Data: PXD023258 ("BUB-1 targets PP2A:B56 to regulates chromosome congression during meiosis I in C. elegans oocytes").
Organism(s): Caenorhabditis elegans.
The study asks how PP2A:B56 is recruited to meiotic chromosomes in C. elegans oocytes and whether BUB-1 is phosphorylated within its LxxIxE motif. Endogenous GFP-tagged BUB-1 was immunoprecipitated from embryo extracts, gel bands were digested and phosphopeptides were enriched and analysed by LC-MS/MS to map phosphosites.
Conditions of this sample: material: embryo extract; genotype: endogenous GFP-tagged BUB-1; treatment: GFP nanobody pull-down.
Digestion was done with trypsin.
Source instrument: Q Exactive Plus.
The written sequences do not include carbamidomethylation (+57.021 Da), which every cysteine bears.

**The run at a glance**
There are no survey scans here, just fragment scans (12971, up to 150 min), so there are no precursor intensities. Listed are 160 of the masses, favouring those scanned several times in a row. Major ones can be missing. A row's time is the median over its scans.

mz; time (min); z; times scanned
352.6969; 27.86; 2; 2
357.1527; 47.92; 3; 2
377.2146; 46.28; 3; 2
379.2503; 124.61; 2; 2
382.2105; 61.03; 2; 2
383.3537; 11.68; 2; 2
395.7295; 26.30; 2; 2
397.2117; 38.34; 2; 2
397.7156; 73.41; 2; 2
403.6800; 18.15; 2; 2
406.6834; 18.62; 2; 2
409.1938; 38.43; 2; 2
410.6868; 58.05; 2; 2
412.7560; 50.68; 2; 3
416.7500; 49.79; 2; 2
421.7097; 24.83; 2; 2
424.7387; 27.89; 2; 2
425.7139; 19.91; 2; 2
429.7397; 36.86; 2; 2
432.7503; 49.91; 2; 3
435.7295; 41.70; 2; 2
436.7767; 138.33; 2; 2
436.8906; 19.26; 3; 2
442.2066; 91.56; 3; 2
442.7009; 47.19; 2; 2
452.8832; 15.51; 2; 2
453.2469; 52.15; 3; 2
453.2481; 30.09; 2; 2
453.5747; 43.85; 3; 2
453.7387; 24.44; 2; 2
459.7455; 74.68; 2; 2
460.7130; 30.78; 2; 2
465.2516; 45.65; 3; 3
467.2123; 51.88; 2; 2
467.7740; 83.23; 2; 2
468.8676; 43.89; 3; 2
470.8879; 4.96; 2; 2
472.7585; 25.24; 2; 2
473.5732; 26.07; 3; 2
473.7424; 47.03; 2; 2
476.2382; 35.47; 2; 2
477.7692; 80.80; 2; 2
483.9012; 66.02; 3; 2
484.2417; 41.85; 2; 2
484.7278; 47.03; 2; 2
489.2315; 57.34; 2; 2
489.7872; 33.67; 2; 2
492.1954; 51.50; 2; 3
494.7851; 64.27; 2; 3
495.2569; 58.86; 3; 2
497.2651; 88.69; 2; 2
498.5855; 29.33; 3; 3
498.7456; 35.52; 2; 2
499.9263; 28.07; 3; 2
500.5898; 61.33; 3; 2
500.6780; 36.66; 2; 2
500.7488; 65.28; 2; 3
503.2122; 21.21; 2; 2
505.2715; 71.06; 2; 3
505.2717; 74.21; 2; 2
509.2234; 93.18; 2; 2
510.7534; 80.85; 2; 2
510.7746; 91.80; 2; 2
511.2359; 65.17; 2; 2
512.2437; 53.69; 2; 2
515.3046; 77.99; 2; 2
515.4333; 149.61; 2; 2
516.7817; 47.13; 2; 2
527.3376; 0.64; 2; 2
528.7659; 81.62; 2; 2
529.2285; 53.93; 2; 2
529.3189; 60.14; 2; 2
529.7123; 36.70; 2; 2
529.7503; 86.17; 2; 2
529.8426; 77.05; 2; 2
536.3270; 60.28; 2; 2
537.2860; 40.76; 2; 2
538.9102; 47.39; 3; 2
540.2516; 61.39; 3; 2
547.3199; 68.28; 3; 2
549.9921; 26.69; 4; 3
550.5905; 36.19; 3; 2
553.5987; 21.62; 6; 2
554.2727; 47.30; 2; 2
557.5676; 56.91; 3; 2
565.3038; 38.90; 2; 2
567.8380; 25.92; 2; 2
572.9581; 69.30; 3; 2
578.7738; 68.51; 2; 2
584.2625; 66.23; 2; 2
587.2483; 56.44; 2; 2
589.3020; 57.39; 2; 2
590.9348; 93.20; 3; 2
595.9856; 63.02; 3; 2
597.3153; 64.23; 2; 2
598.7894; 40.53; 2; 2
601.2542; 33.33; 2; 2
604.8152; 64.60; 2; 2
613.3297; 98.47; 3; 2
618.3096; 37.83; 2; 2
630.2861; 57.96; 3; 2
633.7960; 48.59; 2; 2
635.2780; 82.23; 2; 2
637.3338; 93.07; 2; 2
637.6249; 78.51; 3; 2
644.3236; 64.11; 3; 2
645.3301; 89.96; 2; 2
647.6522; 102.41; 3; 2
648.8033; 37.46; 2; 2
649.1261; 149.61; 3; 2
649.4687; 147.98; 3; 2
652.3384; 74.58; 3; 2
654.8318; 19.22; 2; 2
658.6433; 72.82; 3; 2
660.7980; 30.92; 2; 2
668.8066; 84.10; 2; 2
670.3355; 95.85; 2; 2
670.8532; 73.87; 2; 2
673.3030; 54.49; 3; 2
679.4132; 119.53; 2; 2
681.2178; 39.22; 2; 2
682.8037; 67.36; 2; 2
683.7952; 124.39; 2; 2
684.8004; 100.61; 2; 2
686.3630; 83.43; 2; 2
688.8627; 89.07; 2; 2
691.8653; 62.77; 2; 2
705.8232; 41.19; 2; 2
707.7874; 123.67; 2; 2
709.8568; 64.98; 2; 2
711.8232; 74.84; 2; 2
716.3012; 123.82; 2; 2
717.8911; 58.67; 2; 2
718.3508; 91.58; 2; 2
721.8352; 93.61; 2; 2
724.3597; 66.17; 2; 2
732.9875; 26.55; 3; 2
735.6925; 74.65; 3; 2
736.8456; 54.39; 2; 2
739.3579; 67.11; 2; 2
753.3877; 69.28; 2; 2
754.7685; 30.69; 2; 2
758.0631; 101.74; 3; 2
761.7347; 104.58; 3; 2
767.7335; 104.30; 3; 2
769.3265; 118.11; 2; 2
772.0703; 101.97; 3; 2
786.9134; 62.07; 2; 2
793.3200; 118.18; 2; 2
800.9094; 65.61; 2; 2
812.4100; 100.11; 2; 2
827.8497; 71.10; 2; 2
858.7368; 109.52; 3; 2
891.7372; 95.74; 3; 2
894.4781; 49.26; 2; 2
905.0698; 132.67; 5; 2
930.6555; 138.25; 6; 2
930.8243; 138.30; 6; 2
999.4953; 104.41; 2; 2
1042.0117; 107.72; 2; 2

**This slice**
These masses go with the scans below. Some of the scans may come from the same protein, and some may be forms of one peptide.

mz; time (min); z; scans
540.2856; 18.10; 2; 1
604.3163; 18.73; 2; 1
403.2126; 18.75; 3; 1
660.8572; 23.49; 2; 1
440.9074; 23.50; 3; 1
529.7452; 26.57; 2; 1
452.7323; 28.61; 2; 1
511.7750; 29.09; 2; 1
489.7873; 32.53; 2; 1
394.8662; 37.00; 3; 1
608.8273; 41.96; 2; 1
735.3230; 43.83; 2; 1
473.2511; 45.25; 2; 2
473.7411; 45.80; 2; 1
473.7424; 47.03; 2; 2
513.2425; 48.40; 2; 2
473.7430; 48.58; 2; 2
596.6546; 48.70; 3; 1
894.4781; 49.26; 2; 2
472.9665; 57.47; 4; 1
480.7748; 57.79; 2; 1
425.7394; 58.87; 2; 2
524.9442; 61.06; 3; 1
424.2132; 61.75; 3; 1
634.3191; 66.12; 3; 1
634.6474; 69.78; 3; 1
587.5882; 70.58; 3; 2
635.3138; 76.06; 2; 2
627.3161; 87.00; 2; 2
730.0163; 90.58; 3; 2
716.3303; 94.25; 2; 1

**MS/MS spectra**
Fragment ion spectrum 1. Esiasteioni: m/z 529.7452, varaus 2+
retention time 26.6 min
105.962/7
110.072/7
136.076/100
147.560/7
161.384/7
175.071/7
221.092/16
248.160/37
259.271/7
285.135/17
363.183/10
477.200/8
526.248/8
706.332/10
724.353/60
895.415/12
Best match: YGNPTYDTK
Reliability: secure
From: ATP-dependent RNA helicase A (rha-1, Q22307)
What each peak is: 136.076 [imm Y], 221.092 [b2], 248.160 [y2], 363.183 [y3], 477.200 [PTYD internal], 526.248 [y4], 706.332 [y6-H2O], 724.353 [y6], 895.415 [y8]

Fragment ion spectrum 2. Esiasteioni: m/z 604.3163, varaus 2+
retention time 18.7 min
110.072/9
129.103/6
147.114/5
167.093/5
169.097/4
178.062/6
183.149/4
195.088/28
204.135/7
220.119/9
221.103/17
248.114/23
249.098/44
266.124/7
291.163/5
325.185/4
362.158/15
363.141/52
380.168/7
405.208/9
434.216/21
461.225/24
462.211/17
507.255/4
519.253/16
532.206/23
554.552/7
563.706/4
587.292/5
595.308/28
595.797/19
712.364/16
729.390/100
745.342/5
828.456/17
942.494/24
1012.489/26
Best match: QHNVPINNSGK
Reliability: secure
From: Mitotic checkpoint serine/threonine-protein kinase bub-1 (bub-1, Q21776)
What each peak is: 110.072 [imm H], 129.103 [y1-H2O], 147.114 [y1], 204.135 [y2], 248.114 [b2-H2O], 249.098 [b2-NH3], 266.124 [b2], 291.163 [y3], 325.185 [PIN internal], 362.158 [b3-H2O], 363.141 [b3-NH3], 380.168 [b3], 405.208 [y4], 461.225 [b4-H2O], 462.211 [b4-NH3], 519.253 [y5], 595.308 [prec-H2O++], 595.797 [prec-NH3++], 712.364 [y7-NH3], 729.390 [y7], 828.456 [y8], 942.494 [y9]

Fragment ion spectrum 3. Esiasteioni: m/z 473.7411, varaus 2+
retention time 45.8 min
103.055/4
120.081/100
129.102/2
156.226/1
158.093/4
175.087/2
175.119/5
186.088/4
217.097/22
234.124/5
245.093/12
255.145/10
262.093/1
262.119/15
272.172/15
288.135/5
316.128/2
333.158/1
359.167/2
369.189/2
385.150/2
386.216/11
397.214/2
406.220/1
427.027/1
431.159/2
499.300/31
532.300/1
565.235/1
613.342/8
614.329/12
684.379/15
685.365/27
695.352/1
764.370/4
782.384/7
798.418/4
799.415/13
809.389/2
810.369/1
Best match: FNAN[Deamidated]LNPR
Reliability: secure
From: Mitotic checkpoint serine/threonine-protein kinase bub-1 (bub-1, Q21776)
What each peak is: 120.081 [imm F], 158.093 [y1-NH3], 175.119 [y1], 186.088 [NA internal], 234.124 [a2], 245.093 [b2-NH3], 255.145 [y2-NH3], 262.119 [b2], 272.172 [y2], 316.128 [b3-NH3], 333.158 [b3], 369.189 [y3-NH3], 386.216 [y3], 431.159 [b4-NH3], 499.300 [y4], 614.329 [y5], 685.365 [y6], 782.384 [y7-NH3], 799.415 [y7]

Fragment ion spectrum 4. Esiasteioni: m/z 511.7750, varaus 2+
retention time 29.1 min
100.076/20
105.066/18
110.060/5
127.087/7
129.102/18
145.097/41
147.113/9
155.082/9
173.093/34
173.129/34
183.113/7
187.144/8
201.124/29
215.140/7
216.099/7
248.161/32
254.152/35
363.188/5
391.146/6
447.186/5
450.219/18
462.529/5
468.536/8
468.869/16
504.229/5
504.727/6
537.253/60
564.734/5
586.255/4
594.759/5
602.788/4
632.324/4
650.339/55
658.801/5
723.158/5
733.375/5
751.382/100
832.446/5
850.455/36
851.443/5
Best match: ATVTLSSDTK
Reliability: secure
From: Mitotic checkpoint serine/threonine-protein kinase bub-1 (bub-1, Q21776)
What each peak is: 129.102 [y1-H2O], 145.097 [a2], 147.113 [y1], 155.082 [b2-H2O], 173.093 [b2], 173.129 [TV-CO internal], 183.113 [TV-H2O internal], 187.144 [TL-CO internal], 201.124 [TV internal], 215.140 [TL internal], 248.161 [y2], 254.152 [b3-H2O], 363.188 [y3], 391.146 [SSDT internal], 450.219 [y4], 537.253 [y5], 632.324 [y6-H2O], 650.339 [y6], 733.375 [y7-H2O], 751.382 [y7], 832.446 [y8-H2O], 850.455 [y8]

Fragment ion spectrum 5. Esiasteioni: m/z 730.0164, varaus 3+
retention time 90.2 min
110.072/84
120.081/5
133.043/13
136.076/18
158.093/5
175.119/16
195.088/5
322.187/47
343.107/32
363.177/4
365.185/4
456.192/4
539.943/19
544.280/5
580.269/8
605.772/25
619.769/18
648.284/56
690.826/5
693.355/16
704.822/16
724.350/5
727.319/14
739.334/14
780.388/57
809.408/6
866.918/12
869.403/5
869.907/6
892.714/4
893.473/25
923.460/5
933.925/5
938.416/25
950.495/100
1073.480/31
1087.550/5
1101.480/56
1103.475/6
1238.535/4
Best match: [Gln->pyro-Glu]-QACIDRPNYHGISIEEFR
Reliability: secure
From: Mitotic checkpoint serine/threonine-protein kinase bub-1 (bub-1, Q21776)
What each peak is: 110.072 [imm H], 120.081 [imm F], 133.043 [imm C(cam)], 136.076 [imm Y], 158.093 [y1-NH3], 175.119 [y1], 195.088 [HG internal], 322.187 [y2], 343.107 [b3], 456.192 [b4], 544.280 [y9++], 580.269 [y4], 619.769 [b10++], 648.284 [b11++], 693.355 [y5], 704.822 [b12++], 727.319 [b6], 739.334 [b13-H2O++], 780.388 [y6], 809.408 [y13++], 866.918 [y14++], 869.403 [b15++], 869.907 [b15++ M+1], 893.473 [y7], 923.460 [y15++], 933.925 [b16++], 938.416 [b8], 950.495 [y8], 1073.480 [a9], 1087.550 [y9], 1101.480 [b9], 1238.535 [b10]

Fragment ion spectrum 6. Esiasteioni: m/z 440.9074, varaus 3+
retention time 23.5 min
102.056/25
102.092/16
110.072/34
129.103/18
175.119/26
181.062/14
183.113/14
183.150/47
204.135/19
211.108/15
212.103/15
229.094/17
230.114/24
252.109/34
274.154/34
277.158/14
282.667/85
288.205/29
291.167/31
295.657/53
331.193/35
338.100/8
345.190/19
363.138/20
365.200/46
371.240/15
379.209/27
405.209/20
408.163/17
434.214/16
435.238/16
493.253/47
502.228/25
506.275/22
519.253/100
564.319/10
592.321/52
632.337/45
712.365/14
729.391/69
Compared with scan 2, the neutral mass is about 113.08 Da heavier. The peaks in common include scan 2's y2, y3, y4, y5 and y7. Moved by the same mass: that scan's b2 to 379.209 (b3 here), b3 to 493.253 (b4 here).
Best match: LQHNVPINNSGK
Reliability: secure
From: Mitotic checkpoint serine/threonine-protein kinase bub-1 (bub-1, Q21776)
What each peak is: 110.072 [imm H], 129.103 [y1-H2O], 204.135 [y2], 229.094 [NN internal], 252.109 [HN internal], 291.167 [y3], 345.190 [b6++], 365.200 [y7++], 379.209 [b3], 405.209 [y4], 493.253 [b4], 502.228 [y5-NH3], 519.253 [y5], 592.321 [b5], 632.337 [y6], 712.365 [y7-NH3], 729.391 [y7]

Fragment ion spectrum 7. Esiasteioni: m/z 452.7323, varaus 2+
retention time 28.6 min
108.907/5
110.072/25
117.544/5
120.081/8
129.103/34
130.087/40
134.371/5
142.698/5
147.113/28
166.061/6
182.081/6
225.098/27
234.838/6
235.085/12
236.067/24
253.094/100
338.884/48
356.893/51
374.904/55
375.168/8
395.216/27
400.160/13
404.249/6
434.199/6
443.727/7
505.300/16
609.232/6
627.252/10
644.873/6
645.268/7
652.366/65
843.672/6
Best match: DHFTGSLK
Reliability: secure
From: Mitotic checkpoint serine/threonine-protein kinase bub-1 (bub-1, Q21776)
What each peak is: 110.072 [imm H], 120.081 [imm F], 129.103 [y1-H2O], 130.087 [y1-NH3], 147.113 [y1], 225.098 [a2], 235.085 [b2-H2O], 253.094 [b2], 395.216 [y7++], 400.160 [b3], 404.249 [y4], 443.727 [prec-H2O++], 505.300 [y5], 627.252 [b6-H2O], 645.268 [b6], 652.366 [y6]

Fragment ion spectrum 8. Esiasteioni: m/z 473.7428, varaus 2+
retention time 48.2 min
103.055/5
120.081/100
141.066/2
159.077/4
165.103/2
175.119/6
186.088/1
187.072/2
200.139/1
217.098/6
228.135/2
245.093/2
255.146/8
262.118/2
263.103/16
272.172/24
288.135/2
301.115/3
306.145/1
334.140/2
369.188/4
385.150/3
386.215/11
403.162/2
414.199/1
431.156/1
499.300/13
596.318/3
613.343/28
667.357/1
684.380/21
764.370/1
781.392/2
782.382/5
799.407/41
Same precursor as scan 3, but 2 min later. A modification may sit on another residue here, which would move the fragments between the two sites. Recurring here: that scan's y1, y2, y3, y4 and y7.
Best match: FN[Deamidated]ANLNPR
Reliability: secure
From: Mitotic checkpoint serine/threonine-protein kinase bub-1 (bub-1, Q21776)
What each peak is: 120.081 [imm F], 159.077 [N[Deamidated]A-CO internal], 175.119 [y1], 186.088 [AN internal], 187.072 [N[Deamidated]A internal], 200.139 [NL-CO internal], 228.135 [NL internal], 245.093 [b2-H2O], 255.146 [y2-NH3], 263.103 [b2], 272.172 [y2], 301.115 [N[Deamidated]AN internal], 306.145 [a3], 334.140 [b3], 369.188 [y3-NH3], 386.215 [y3], 414.199 [N[Deamidated]ANL internal], 431.156 [b4-NH3], 499.300 [y4], 596.318 [y5-NH3], 613.343 [y5], 667.357 [y6-NH3], 684.380 [y6], 782.382 [y7-NH3], 799.407 [y7]

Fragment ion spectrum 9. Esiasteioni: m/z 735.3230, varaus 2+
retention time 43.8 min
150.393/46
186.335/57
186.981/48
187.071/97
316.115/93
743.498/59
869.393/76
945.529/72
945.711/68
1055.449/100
Best match: GEEVGETCGYNVR
Reliability: probable
From: ATP-dependent RNA helicase A (rha-1, Q22307)
What each peak is: 187.071 [b2], 316.115 [b3], 869.393 [y7], 1055.449 [y9]

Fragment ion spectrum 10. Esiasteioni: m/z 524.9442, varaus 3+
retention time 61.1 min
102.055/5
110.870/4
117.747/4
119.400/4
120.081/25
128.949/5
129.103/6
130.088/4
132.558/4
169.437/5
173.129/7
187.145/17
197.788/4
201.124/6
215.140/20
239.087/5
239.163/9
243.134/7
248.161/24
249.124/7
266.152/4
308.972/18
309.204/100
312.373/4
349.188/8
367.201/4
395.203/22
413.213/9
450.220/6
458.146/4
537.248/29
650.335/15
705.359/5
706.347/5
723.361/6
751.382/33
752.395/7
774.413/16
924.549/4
Compared with scan 4, the neutral mass is about 550.28 Da heavier. Shared peaks include scan 4's y2, y4, y5, y6 and y7. Shifted by that mass: that scan's b2 to 723.361 (b7 here).
Best match: IENPPATVTLSSDTK
Reliability: secure
From: Mitotic checkpoint serine/threonine-protein kinase bub-1 (bub-1, Q21776)
What each peak is: 102.055 [imm E], 129.103 [y1-H2O], 130.088 [y1-NH3], 215.140 [a2], 243.134 [b2], 248.161 [y2], 266.152 [PPA internal], 450.220 [y4], 537.248 [y5], 650.335 [y6], 705.359 [b7-H2O], 706.347 [b7-NH3], 723.361 [b7], 751.382 [y7]

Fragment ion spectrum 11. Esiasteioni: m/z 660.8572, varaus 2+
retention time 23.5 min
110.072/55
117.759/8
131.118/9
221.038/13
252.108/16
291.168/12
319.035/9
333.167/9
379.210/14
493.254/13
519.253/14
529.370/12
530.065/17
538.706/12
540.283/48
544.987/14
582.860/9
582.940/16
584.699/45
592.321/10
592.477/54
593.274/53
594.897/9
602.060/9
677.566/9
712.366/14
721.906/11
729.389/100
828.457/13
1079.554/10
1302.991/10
The same neutral mass as scan 6, at another charge and at about the same time. Recurring here: scan 6's b3, b4, b5, y3, y5 and y7.
Best match: LQHNVPINNSGK
Reliability: secure
From: Mitotic checkpoint serine/threonine-protein kinase bub-1 (bub-1, Q21776)
What each peak is: 110.072 [imm H], 252.108 [HN internal], 291.168 [y3], 379.210 [b3], 493.254 [b4], 519.253 [y5], 540.283 [y10++], 592.321 [b5], 712.366 [y7-NH3], 729.389 [y7], 828.457 [y8], 1079.554 [y10]

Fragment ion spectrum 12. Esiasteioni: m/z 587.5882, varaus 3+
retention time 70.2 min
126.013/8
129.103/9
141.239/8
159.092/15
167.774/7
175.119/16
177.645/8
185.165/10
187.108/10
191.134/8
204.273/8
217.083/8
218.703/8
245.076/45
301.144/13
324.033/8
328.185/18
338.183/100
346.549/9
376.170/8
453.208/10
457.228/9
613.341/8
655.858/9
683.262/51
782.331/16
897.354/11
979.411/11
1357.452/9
Best match: WKDTFGEDVDDDYR
Reliability: probable
From: Mitotic checkpoint serine/threonine-protein kinase bub-1 (bub-1, Q21776)
What each peak is: 159.092 [imm W], 175.119 [y1], 217.083 [DT internal], 245.076 [ED internal], 338.183 [y2], 453.208 [y3], 683.262 [y5], 782.331 [y6], 897.354 [y7], 979.411 [b8]

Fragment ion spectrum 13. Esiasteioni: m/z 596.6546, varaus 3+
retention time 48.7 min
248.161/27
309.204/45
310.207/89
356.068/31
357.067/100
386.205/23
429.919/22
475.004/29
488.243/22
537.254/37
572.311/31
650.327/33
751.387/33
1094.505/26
Compared with scan 10, the neutral mass is about 215.13 Da heavier. Shared peaks include that scan's y2, y5 and y7.
Best match: SKIENPPATVTLSSDTK
Reliability: probable
From: Mitotic checkpoint serine/threonine-protein kinase bub-1 (bub-1, Q21776)
What each peak is: 248.161 [y2], 537.254 [y5], 572.311 [b5], 751.387 [y7]

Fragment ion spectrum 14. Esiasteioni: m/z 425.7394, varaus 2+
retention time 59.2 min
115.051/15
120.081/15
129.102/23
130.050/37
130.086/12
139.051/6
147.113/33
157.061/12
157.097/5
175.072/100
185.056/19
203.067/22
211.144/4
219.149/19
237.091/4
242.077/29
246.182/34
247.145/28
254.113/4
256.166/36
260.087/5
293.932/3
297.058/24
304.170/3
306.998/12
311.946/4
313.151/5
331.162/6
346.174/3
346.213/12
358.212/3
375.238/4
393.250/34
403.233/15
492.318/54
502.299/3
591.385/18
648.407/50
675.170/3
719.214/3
Best match: DSGVVFVK
Reliability: secure
From: Mitotic checkpoint serine/threonine-protein kinase bub-1 (bub-1, Q21776)
What each peak is: 120.081 [imm F], 129.102 [y1-H2O], 130.086 [y1-NH3], 147.113 [y1], 157.097 [GV internal], 175.072 [a2], 185.056 [b2-H2O], 203.067 [b2], 219.149 [VF-CO internal], 242.077 [b3-H2O], 246.182 [y2], 247.145 [VF internal], 256.166 [GVV internal], 260.087 [b3], 346.213 [VVF internal], 375.238 [y3-H2O], 393.250 [y3], 403.233 [GVVF internal], 492.318 [y4], 591.385 [y5], 648.407 [y6]

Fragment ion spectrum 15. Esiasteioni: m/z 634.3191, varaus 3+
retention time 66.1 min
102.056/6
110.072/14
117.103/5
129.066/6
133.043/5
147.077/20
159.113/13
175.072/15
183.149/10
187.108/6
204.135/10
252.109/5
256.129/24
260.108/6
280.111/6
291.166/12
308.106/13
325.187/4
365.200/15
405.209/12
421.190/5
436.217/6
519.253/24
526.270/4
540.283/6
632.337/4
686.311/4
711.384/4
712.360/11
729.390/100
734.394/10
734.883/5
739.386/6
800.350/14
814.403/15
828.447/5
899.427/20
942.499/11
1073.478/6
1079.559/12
Compared with scan 6, this peptide measures about 580.24 Da heavier. Shared peaks include scan 6's y2, y3, y4, y5, y6, y7 and y7++. Shifted by that mass: that scan's b4 to 1073.478 (b9 here).
Best match: SSVCFLQHNVPINNSGK
Reliability: secure
From: Mitotic checkpoint serine/threonine-protein kinase bub-1 (bub-1, Q21776)
What each peak is: 110.072 [imm H], 133.043 [imm C(cam)], 147.077 [a2], 175.072 [b2], 187.108 [y2-NH3], 204.135 [y2], 252.109 [HN internal], 256.129 [b3-H2O], 260.108 [VC internal], 280.111 [CF-CO internal], 291.166 [y3], 308.106 [CF internal], 325.187 [PIN internal], 365.200 [y7++], 405.209 [y4], 421.190 [CFL internal], 519.253 [y5], 540.283 [y10++], 632.337 [y6], 711.384 [y7-H2O], 712.360 [y7-NH3], 729.390 [y7], 734.394 [y13++], 814.403 [y14++], 942.499 [y9], 1073.478 [b9], 1079.559 [y10]

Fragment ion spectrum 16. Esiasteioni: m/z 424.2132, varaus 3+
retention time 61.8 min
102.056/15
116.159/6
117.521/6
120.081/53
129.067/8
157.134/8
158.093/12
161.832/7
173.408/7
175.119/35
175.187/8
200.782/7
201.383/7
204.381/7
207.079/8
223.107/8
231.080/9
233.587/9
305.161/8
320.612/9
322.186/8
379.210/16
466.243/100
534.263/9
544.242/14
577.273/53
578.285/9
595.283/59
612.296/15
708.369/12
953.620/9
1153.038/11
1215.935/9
Best match: IEM[Oxidation]TAIESGFR as its M+1 isotope
Reliability: secure
From: Mitotic checkpoint serine/threonine-protein kinase bub-1 (bub-1, Q21776)
What each peak is: 102.056 [imm E], 120.081 [imm F], 158.093 [y1-NH3], 175.119 [y1], 305.161 [y2-NH3], 322.186 [y2], 379.210 [y3], 466.243 [y4], 544.242 [b5-H2O], 577.273 [y5-H2O], 595.283 [y5], 708.369 [y6]

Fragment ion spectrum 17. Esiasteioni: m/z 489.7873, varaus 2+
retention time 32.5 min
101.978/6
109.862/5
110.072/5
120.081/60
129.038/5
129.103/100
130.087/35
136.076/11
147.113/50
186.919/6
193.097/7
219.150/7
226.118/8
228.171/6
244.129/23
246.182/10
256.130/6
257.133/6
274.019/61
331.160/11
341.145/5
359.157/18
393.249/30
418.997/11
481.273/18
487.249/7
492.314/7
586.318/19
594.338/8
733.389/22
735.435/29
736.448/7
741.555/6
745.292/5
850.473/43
Compared with scan 14, the neutral mass is about 128.10 Da heavier. Shared peaks include scan 14's y1, y2, y3 and y4. Shifted by that mass: that scan's b2 to 331.160 (b3 here).
Best match: KDSGVVFVK
Reliability: secure
From: Mitotic checkpoint serine/threonine-protein kinase bub-1 (bub-1, Q21776)
What each peak is: 120.081 [imm F], 129.103 [y1-H2O], 130.087 [y1-NH3], 147.113 [y1], 226.118 [b2-H2O], 228.171 [y2-H2O], 244.129 [b2], 246.182 [y2], 331.160 [b3], 359.157 [DSGV internal], 393.249 [y3], 481.273 [prec-NH3++], 487.249 [b5], 492.314 [y4], 586.318 [b6], 733.389 [b7], 735.435 [y7], 850.473 [y8]

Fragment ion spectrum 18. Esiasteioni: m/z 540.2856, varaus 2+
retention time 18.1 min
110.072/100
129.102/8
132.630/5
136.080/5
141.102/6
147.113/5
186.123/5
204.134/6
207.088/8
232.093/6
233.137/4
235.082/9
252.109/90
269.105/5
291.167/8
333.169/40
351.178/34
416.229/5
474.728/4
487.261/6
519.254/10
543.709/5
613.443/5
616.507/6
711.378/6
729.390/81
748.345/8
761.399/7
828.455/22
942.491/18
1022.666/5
Relative to scan 2, the neutral mass is about 128.06 Da lighter. Recurring here: scan 2's y1, y2, y3, y5, y7 and y8. Shifted by that mass: that scan's b3 to 252.109 (b2 here).
Best match: HNVPINNSGK
Reliability: secure
From: Mitotic checkpoint serine/threonine-protein kinase bub-1 (bub-1, Q21776)
What each peak is: 110.072 [imm H], 129.102 [y1-H2O], 147.113 [y1], 186.123 [y2-H2O], 204.134 [y2], 235.082 [b2-NH3], 252.109 [b2], 291.167 [y3], 333.169 [b3-H2O], 351.178 [b3], 519.254 [y5], 711.378 [y7-H2O], 729.390 [y7], 828.455 [y8]

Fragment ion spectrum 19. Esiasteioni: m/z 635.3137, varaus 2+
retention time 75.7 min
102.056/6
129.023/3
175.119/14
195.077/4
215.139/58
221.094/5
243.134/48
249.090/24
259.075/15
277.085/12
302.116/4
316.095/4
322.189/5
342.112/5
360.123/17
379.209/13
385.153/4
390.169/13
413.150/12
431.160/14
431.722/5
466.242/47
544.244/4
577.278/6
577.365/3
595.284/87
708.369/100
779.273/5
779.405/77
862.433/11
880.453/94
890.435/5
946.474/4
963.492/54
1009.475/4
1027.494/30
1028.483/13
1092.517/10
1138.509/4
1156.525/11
Best match: IEM[Oxidation]TAIESGFR
Reliability: secure
From: Mitotic checkpoint serine/threonine-protein kinase bub-1 (bub-1, Q21776)
What each peak is: 102.056 [imm E], 175.119 [y1], 215.139 [a2], 221.094 [M[Oxidation]T-CO internal], 243.134 [b2], 249.090 [M[Oxidation]T internal], 259.075 [EM[Oxidation]-H2O internal], 277.085 [EM[Oxidation] internal], 322.189 [y2], 379.209 [y3], 390.169 [b3], 431.722 [y8-H2O++], 466.242 [y4], 544.244 [b5-H2O], 577.278 [y5-H2O], 595.284 [y5], 708.369 [y6], 779.405 [y7], 880.453 [y8], 963.492 [y9-CH4SO], 1009.475 [y9-H2O], 1027.494 [y9], 1156.525 [y10]

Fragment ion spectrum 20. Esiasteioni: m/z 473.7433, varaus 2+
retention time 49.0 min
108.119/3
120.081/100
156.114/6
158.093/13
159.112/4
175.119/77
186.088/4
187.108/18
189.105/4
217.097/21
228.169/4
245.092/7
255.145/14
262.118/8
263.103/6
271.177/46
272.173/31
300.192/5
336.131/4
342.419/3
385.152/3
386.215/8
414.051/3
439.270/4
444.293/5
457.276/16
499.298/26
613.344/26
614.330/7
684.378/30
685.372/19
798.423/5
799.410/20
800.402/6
Same precursor as scan 8. The peaks in common include that scan's b2, y1, y2, y3, y4, y5, y6 and y7.
Best match: FN[Deamidated]ANLNPR
Reliability: uncertain
Alternatives: FNAN[Deamidated]LNPR - uncertain
The peaks do not settle the modification site.
From: Mitotic checkpoint serine/threonine-protein kinase bub-1 (bub-1, Q21776)
What each peak is for the leading candidate: 120.081 [imm F], 158.093 [y1-NH3], 175.119 [y1], 186.088 [AN internal], 245.092 [b2-H2O], 255.145 [y2-NH3], 263.103 [b2], 272.173 [y2], 386.215 [y3], 499.298 [y4], 613.344 [y5], 684.378 [y6], 799.410 [y7]

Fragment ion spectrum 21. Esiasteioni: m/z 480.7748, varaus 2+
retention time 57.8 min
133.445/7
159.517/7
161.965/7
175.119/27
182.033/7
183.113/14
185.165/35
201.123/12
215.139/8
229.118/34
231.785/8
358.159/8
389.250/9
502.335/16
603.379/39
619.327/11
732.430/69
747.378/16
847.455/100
Best match: IDETITIR
Reliability: secure
From: ATP-dependent RNA helicase A (rha-1, Q22307)
What each peak is: 175.119 [y1], 201.123 [a2], 215.139 [TI internal], 229.118 [b2], 358.159 [b3], 389.250 [y3], 502.335 [y4], 603.379 [y5], 732.430 [y6], 847.455 [y7]

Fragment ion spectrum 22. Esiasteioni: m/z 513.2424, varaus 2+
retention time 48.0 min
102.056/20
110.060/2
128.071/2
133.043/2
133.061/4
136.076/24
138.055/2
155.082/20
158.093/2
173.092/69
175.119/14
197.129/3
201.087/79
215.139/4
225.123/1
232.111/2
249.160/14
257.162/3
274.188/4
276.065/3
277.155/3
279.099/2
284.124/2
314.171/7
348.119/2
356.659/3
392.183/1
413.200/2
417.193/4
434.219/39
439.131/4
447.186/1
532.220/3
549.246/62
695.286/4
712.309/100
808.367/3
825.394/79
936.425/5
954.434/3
Best match: AELYDCVR
Reliability: secure
From: Mitotic checkpoint serine/threonine-protein kinase bub-1 (bub-1, Q21776)
What each peak is: 102.056 [imm E], 133.043 [imm C(cam)], 136.076 [imm Y], 158.093 [y1-NH3], 173.092 [a2], 175.119 [y1], 201.087 [b2], 249.160 [LY-CO internal], 257.162 [y2-NH3], 274.188 [y2], 276.065 [DC internal], 277.155 [LY internal], 279.099 [YD internal], 314.171 [b3], 356.659 [y5++], 392.183 [LYD internal], 413.200 [y6++], 417.193 [y3-NH3], 434.219 [y3], 439.131 [YDC internal], 532.220 [y4-NH3], 549.246 [y4], 695.286 [y5-NH3], 712.309 [y5], 808.367 [y6-NH3], 825.394 [y6], 936.425 [y7-H2O], 954.434 [y7]

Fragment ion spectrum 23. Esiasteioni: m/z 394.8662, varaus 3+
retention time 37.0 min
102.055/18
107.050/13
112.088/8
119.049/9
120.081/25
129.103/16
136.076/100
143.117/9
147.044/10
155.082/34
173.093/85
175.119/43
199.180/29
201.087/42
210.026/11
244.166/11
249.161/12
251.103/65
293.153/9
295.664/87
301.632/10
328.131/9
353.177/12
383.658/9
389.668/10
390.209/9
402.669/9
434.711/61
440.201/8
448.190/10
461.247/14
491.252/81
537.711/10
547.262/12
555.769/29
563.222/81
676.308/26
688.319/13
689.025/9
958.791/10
Best match: AELYDCVRR as its M+1 isotope
Reliability: secure
From: Mitotic checkpoint serine/threonine-protein kinase bub-1 (bub-1, Q21776)
What each peak is: 102.055 [imm E], 112.088 [imm R-NH3], 136.076 [imm Y], 173.093 [a2], 175.119 [y1], 201.087 [b2], 295.664 [y4++], 353.177 [y5++], 434.711 [y6++], 491.252 [y7++], 547.262 [y8-NH3++], 555.769 [y8++], 688.319 [y5-NH3]

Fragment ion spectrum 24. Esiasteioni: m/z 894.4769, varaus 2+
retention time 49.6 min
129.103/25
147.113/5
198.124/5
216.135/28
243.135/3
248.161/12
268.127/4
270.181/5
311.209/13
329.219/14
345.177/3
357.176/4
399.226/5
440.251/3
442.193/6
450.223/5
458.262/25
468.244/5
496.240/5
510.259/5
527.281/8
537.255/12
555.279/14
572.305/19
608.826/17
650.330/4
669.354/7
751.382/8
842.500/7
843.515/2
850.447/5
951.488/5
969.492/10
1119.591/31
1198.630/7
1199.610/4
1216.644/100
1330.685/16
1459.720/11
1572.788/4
The same neutral mass as scan 13, at another charge. Shared peaks include scan 13's b5, y2, y5 and y7.
Best match: SKIENPPATVTLSSDTK
Reliability: secure
From: Mitotic checkpoint serine/threonine-protein kinase bub-1 (bub-1, Q21776)
What each peak is: 129.103 [y1-H2O], 147.113 [y1], 198.124 [b2-H2O], 216.135 [b2], 243.135 [IE internal], 248.161 [y2], 311.209 [b3-H2O], 329.219 [b3], 345.177 [y3-H2O], 357.176 [IEN internal], 440.251 [b4-H2O], 450.223 [y4], 458.262 [b4], 537.255 [y5], 555.279 [b5-NH3], 572.305 [b5], 608.826 [y12++], 650.330 [y6], 669.354 [b6], 751.382 [y7], 850.447 [y8], 1119.591 [y11], 1198.630 [y12-H2O], 1199.610 [y12-NH3], 1216.644 [y12], 1330.685 [y13], 1459.720 [y14]

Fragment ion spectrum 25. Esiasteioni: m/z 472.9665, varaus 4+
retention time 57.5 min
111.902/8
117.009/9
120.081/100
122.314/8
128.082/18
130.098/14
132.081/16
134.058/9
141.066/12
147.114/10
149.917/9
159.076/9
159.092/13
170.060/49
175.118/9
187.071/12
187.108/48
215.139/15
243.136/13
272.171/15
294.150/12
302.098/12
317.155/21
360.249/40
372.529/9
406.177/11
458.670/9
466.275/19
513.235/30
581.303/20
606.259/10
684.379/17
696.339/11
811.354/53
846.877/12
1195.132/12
Relative to scan 12, the neutral mass is about 128.09 Da heavier. Shifted by that mass: scan 12's y2 to 466.275 (y3 here), y3 to 581.303 (y4 here), y5 to 811.354 (y6 here).
Best match: WKDTFGEDVDDDYRK
Reliability: secure
From: Mitotic checkpoint serine/threonine-protein kinase bub-1 (bub-1, Q21776)
What each peak is: 120.081 [imm F], 147.114 [y1], 159.092 [imm W], 302.098 [GED internal], 406.177 [y6++], 466.275 [y3], 513.235 [y8++], 581.303 [y4], 606.259 [y10++], 696.339 [y5], 811.354 [y6]

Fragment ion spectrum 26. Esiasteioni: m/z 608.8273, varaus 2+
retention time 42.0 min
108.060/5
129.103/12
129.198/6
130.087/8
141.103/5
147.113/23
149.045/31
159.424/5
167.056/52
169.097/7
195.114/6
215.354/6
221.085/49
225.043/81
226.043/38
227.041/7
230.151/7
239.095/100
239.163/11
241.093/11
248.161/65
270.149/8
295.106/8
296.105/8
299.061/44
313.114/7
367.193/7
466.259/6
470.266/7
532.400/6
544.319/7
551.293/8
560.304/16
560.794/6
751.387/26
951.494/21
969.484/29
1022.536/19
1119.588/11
Relative to scan 4, this peptide measures about 194.10 Da heavier. The peaks in common include that scan's y1, y2 and y7. Shifted by that mass: scan 4's b2 to 367.193 (b4 here).
Best match: PPATVTLSSDTK
Reliability: secure
From: Mitotic checkpoint serine/threonine-protein kinase bub-1 (bub-1, Q21776)
What each peak is: 129.103 [y1-H2O], 130.087 [y1-NH3], 147.113 [y1], 195.114 [b2], 230.151 [y2-H2O], 248.161 [y2], 367.193 [b4], 466.259 [b5], 551.293 [y11-H2O++], 560.304 [y11++], 751.387 [y7], 951.494 [y9], 969.484 [b10], 1022.536 [y10], 1119.588 [y11]

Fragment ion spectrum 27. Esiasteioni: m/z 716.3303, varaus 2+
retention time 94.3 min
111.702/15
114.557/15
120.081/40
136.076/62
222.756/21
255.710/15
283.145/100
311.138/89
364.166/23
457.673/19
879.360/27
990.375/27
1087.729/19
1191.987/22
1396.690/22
Best match: FYLQWAEECGK as its M+1 isotope
Reliability: favoured
From: Mitotic checkpoint serine/threonine-protein kinase bub-1 (bub-1, Q21776), if the peptide is right
What each peak is: 120.081 [imm F], 136.076 [imm Y], 283.145 [a2], 311.138 [b2], 364.166 [y3], 879.360 [y7]

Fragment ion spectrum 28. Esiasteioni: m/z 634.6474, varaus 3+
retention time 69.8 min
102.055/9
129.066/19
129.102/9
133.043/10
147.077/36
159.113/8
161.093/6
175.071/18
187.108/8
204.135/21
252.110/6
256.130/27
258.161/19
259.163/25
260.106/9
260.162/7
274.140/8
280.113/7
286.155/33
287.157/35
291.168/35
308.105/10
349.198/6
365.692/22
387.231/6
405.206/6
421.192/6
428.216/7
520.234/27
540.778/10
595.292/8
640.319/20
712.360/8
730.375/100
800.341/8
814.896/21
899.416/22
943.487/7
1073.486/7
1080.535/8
Against scan 15, this peptide measures about 0.98 Da heavier. The peaks in common include that scan's b2, b9, y2, y3 and y4. Shifted by that mass, divided by the ion's charge: that scan's y5 to 520.234, y7 to 730.375, y7++ to 365.692, y9 to 943.487, y10 to 1080.535.
Best match: SSVCFLQHNVPIN[Deamidated]NSGK
Reliability: favoured
Alternatives: SSVCFLQHNVPINN[Deamidated]SGK - outside chance
The peaks do not settle the modification site.
From: Mitotic checkpoint serine/threonine-protein kinase bub-1 (bub-1, Q21776)
What each peak is for the leading candidate: 129.102 [y1-H2O], 133.043 [imm C(cam)], 147.077 [a2], 175.071 [b2], 187.108 [y2-NH3], 204.135 [y2], 252.110 [y5-NH3++], 256.130 [b3-H2O], 260.106 [VC internal], 274.140 [b3], 280.113 [CF-CO internal], 291.168 [y3], 308.105 [CF internal], 365.692 [y7++], 405.206 [y4], 421.192 [CFL internal], 520.234 [y5], 540.778 [y10++], 712.360 [y7-H2O], 730.375 [y7], 814.896 [y14++], 943.487 [y9], 1073.486 [b9], 1080.535 [y10]

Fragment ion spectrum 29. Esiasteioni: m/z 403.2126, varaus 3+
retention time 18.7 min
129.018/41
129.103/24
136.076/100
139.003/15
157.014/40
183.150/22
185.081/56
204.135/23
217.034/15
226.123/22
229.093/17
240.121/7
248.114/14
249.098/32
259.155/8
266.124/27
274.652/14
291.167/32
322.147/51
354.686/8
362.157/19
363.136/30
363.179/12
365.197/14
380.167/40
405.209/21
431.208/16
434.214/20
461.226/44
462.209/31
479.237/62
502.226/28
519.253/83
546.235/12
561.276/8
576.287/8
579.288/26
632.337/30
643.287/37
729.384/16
Same neutral mass as scan 2, at another charge and at about the same time. Recurring here: that scan's b2, b3, y2, y3, y4, y5 and y7.
Best match: QHNVPINNSGK
Reliability: secure
From: Mitotic checkpoint serine/threonine-protein kinase bub-1 (bub-1, Q21776)
What each peak is: 129.103 [y1-H2O], 204.135 [y2], 229.093 [NN internal], 240.121 [b4++], 248.114 [b2-H2O], 249.098 [b2-NH3], 266.124 [b2], 291.167 [y3], 362.157 [b3-H2O], 363.136 [b3-NH3], 365.197 [y7++], 380.167 [b3], 405.209 [y4], 461.226 [b4-H2O], 462.209 [b4-NH3], 479.237 [b4], 502.226 [y5-NH3], 519.253 [y5], 576.287 [b5], 632.337 [y6], 729.384 [y7]

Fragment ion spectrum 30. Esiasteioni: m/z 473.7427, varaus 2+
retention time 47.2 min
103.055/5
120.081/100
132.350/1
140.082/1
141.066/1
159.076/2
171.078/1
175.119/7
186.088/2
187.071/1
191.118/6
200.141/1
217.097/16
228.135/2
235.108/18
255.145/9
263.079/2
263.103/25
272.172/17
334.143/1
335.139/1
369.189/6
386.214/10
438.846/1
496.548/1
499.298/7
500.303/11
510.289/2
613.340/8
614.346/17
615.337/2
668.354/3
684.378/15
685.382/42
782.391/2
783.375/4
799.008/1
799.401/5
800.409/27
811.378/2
Same precursor as scan 8. Shared peaks include scan 8's b3, y1, y2, y3, y4, y5, y6 and y7.
Best match: FN[Deamidated]ANLNPR
Reliability: secure
From: Mitotic checkpoint serine/threonine-protein kinase bub-1 (bub-1, Q21776)
What each peak is: 120.081 [imm F], 159.076 [N[Deamidated]A-CO internal], 175.119 [y1], 186.088 [AN internal], 187.071 [N[Deamidated]A internal], 200.141 [NL-CO internal], 228.135 [NL internal], 235.108 [a2], 255.145 [y2-NH3], 263.103 [b2], 272.172 [y2], 334.143 [b3], 369.189 [y3-NH3], 386.214 [y3], 499.298 [y4], 613.340 [y5], 684.378 [y6], 799.401 [y7]

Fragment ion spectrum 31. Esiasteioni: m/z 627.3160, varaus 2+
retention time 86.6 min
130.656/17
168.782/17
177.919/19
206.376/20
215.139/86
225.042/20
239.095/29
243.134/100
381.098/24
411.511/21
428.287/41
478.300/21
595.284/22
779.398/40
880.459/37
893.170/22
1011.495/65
Relative to scan 19, the neutral mass is about 16.00 Da lighter. The peaks in common include scan 19's b2, y5, y7 and y8. Shifted by that mass: that scan's y9 to 1011.495.
Best match: IEMTAIESGFR
Reliability: probable
From: Mitotic checkpoint serine/threonine-protein kinase bub-1 (bub-1, Q21776)
What each peak is: 215.139 [a2], 243.134 [b2], 595.284 [y5], 779.398 [y7], 880.459 [y8], 1011.495 [y9]

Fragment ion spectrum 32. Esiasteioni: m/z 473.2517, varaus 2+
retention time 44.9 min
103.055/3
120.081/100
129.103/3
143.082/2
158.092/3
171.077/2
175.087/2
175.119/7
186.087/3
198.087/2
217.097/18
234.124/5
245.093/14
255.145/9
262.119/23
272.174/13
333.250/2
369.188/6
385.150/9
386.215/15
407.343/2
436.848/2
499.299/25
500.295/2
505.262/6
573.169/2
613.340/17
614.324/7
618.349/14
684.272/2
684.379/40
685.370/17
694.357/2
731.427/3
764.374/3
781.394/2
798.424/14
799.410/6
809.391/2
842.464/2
Compared with scan 3, the neutral mass is about 0.98 Da lighter. Recurring here: scan 3's b2, y1, y2, y3 and y4. Shifted by that mass: scan 3's y5 to 613.340, y6 to 684.379, y7 to 798.424.
Best match: FNANLNPR
Reliability: secure
From: Mitotic checkpoint serine/threonine-protein kinase bub-1 (bub-1, Q21776)
What each peak is: 120.081 [imm F], 158.092 [y1-NH3], 175.119 [y1], 186.087 [NA internal], 234.124 [a2], 245.093 [b2-NH3], 255.145 [y2-NH3], 262.119 [b2], 272.174 [y2], 369.188 [y3-NH3], 386.215 [y3], 499.299 [y4], 613.340 [y5], 684.379 [y6], 781.394 [y7-NH3], 798.424 [y7]

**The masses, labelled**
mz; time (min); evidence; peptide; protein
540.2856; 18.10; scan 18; HNVPINNSGK; bub-1
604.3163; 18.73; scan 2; QHNVPINNSGK; bub-1
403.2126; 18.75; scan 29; QHNVPINNSGK; bub-1
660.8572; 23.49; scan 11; LQHNVPINNSGK; bub-1
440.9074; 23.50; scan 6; LQHNVPINNSGK; bub-1
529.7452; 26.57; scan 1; YGNPTYDTK; rha-1
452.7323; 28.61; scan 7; DHFTGSLK; bub-1
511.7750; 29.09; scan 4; ATVTLSSDTK; bub-1
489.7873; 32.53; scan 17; KDSGVVFVK; bub-1
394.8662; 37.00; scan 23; AELYDCVRR as its M+1 isotope; bub-1
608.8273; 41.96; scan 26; PPATVTLSSDTK; bub-1
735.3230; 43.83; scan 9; GEEVGETCGYNVR; rha-1
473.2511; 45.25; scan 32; FNANLNPR; bub-1
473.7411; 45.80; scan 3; FNAN[Deamidated]LNPR; bub-1
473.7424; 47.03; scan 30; FN[Deamidated]ANLNPR; bub-1
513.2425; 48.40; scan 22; AELYDCVR; bub-1
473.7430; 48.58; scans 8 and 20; FN[Deamidated]ANLNPR; bub-1
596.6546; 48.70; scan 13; SKIENPPATVTLSSDTK; bub-1
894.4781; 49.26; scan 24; SKIENPPATVTLSSDTK; bub-1
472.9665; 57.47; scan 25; WKDTFGEDVDDDYRK; bub-1
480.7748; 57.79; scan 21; IDETITIR; rha-1
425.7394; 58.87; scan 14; DSGVVFVK; bub-1
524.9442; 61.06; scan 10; IENPPATVTLSSDTK; bub-1
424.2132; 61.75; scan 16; IEM[Oxidation]TAIESGFR as its M+1 isotope; bub-1
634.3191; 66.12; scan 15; SSVCFLQHNVPINNSGK; bub-1
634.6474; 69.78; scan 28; SSVCFLQHNVPIN[Deamidated]NSGK (site uncertain); bub-1
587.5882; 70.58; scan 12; WKDTFGEDVDDDYR; bub-1
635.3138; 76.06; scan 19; IEM[Oxidation]TAIESGFR; bub-1
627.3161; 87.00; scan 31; IEMTAIESGFR; bub-1
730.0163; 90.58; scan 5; [Gln->pyro-Glu]-QACIDRPNYHGISIEEFR; bub-1
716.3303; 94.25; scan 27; FYLQWAEECGK as its M+1 isotope (uncertain); bub-1, if the peptide is right

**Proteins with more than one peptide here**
- Scans 1, 9 and 21: 3 peptides of ATP-dependent RNA helicase A (rha-1, Q22307). These scans cover residues 18-26, 455-467 and 1100-1107 of its 1301 residues.
- Scans 2, 3, 4, 5, 6, 7, 8, 10, 11, 12, 13, 14, 15, 16, 17, 18, 19, 20, 22, 23, 24, 25, 26, 28, 29, 30, 31 and 32: 18 peptides of Mitotic checkpoint serine/threonine-protein kinase bub-1 (bub-1, Q21776). These scans cover residues 41-49, 92-99, 132-142, 179-195, 208-225, 229-243, 245-253, 271-278 and 317-333 of its 987 residues. Scan 27 may belong here too.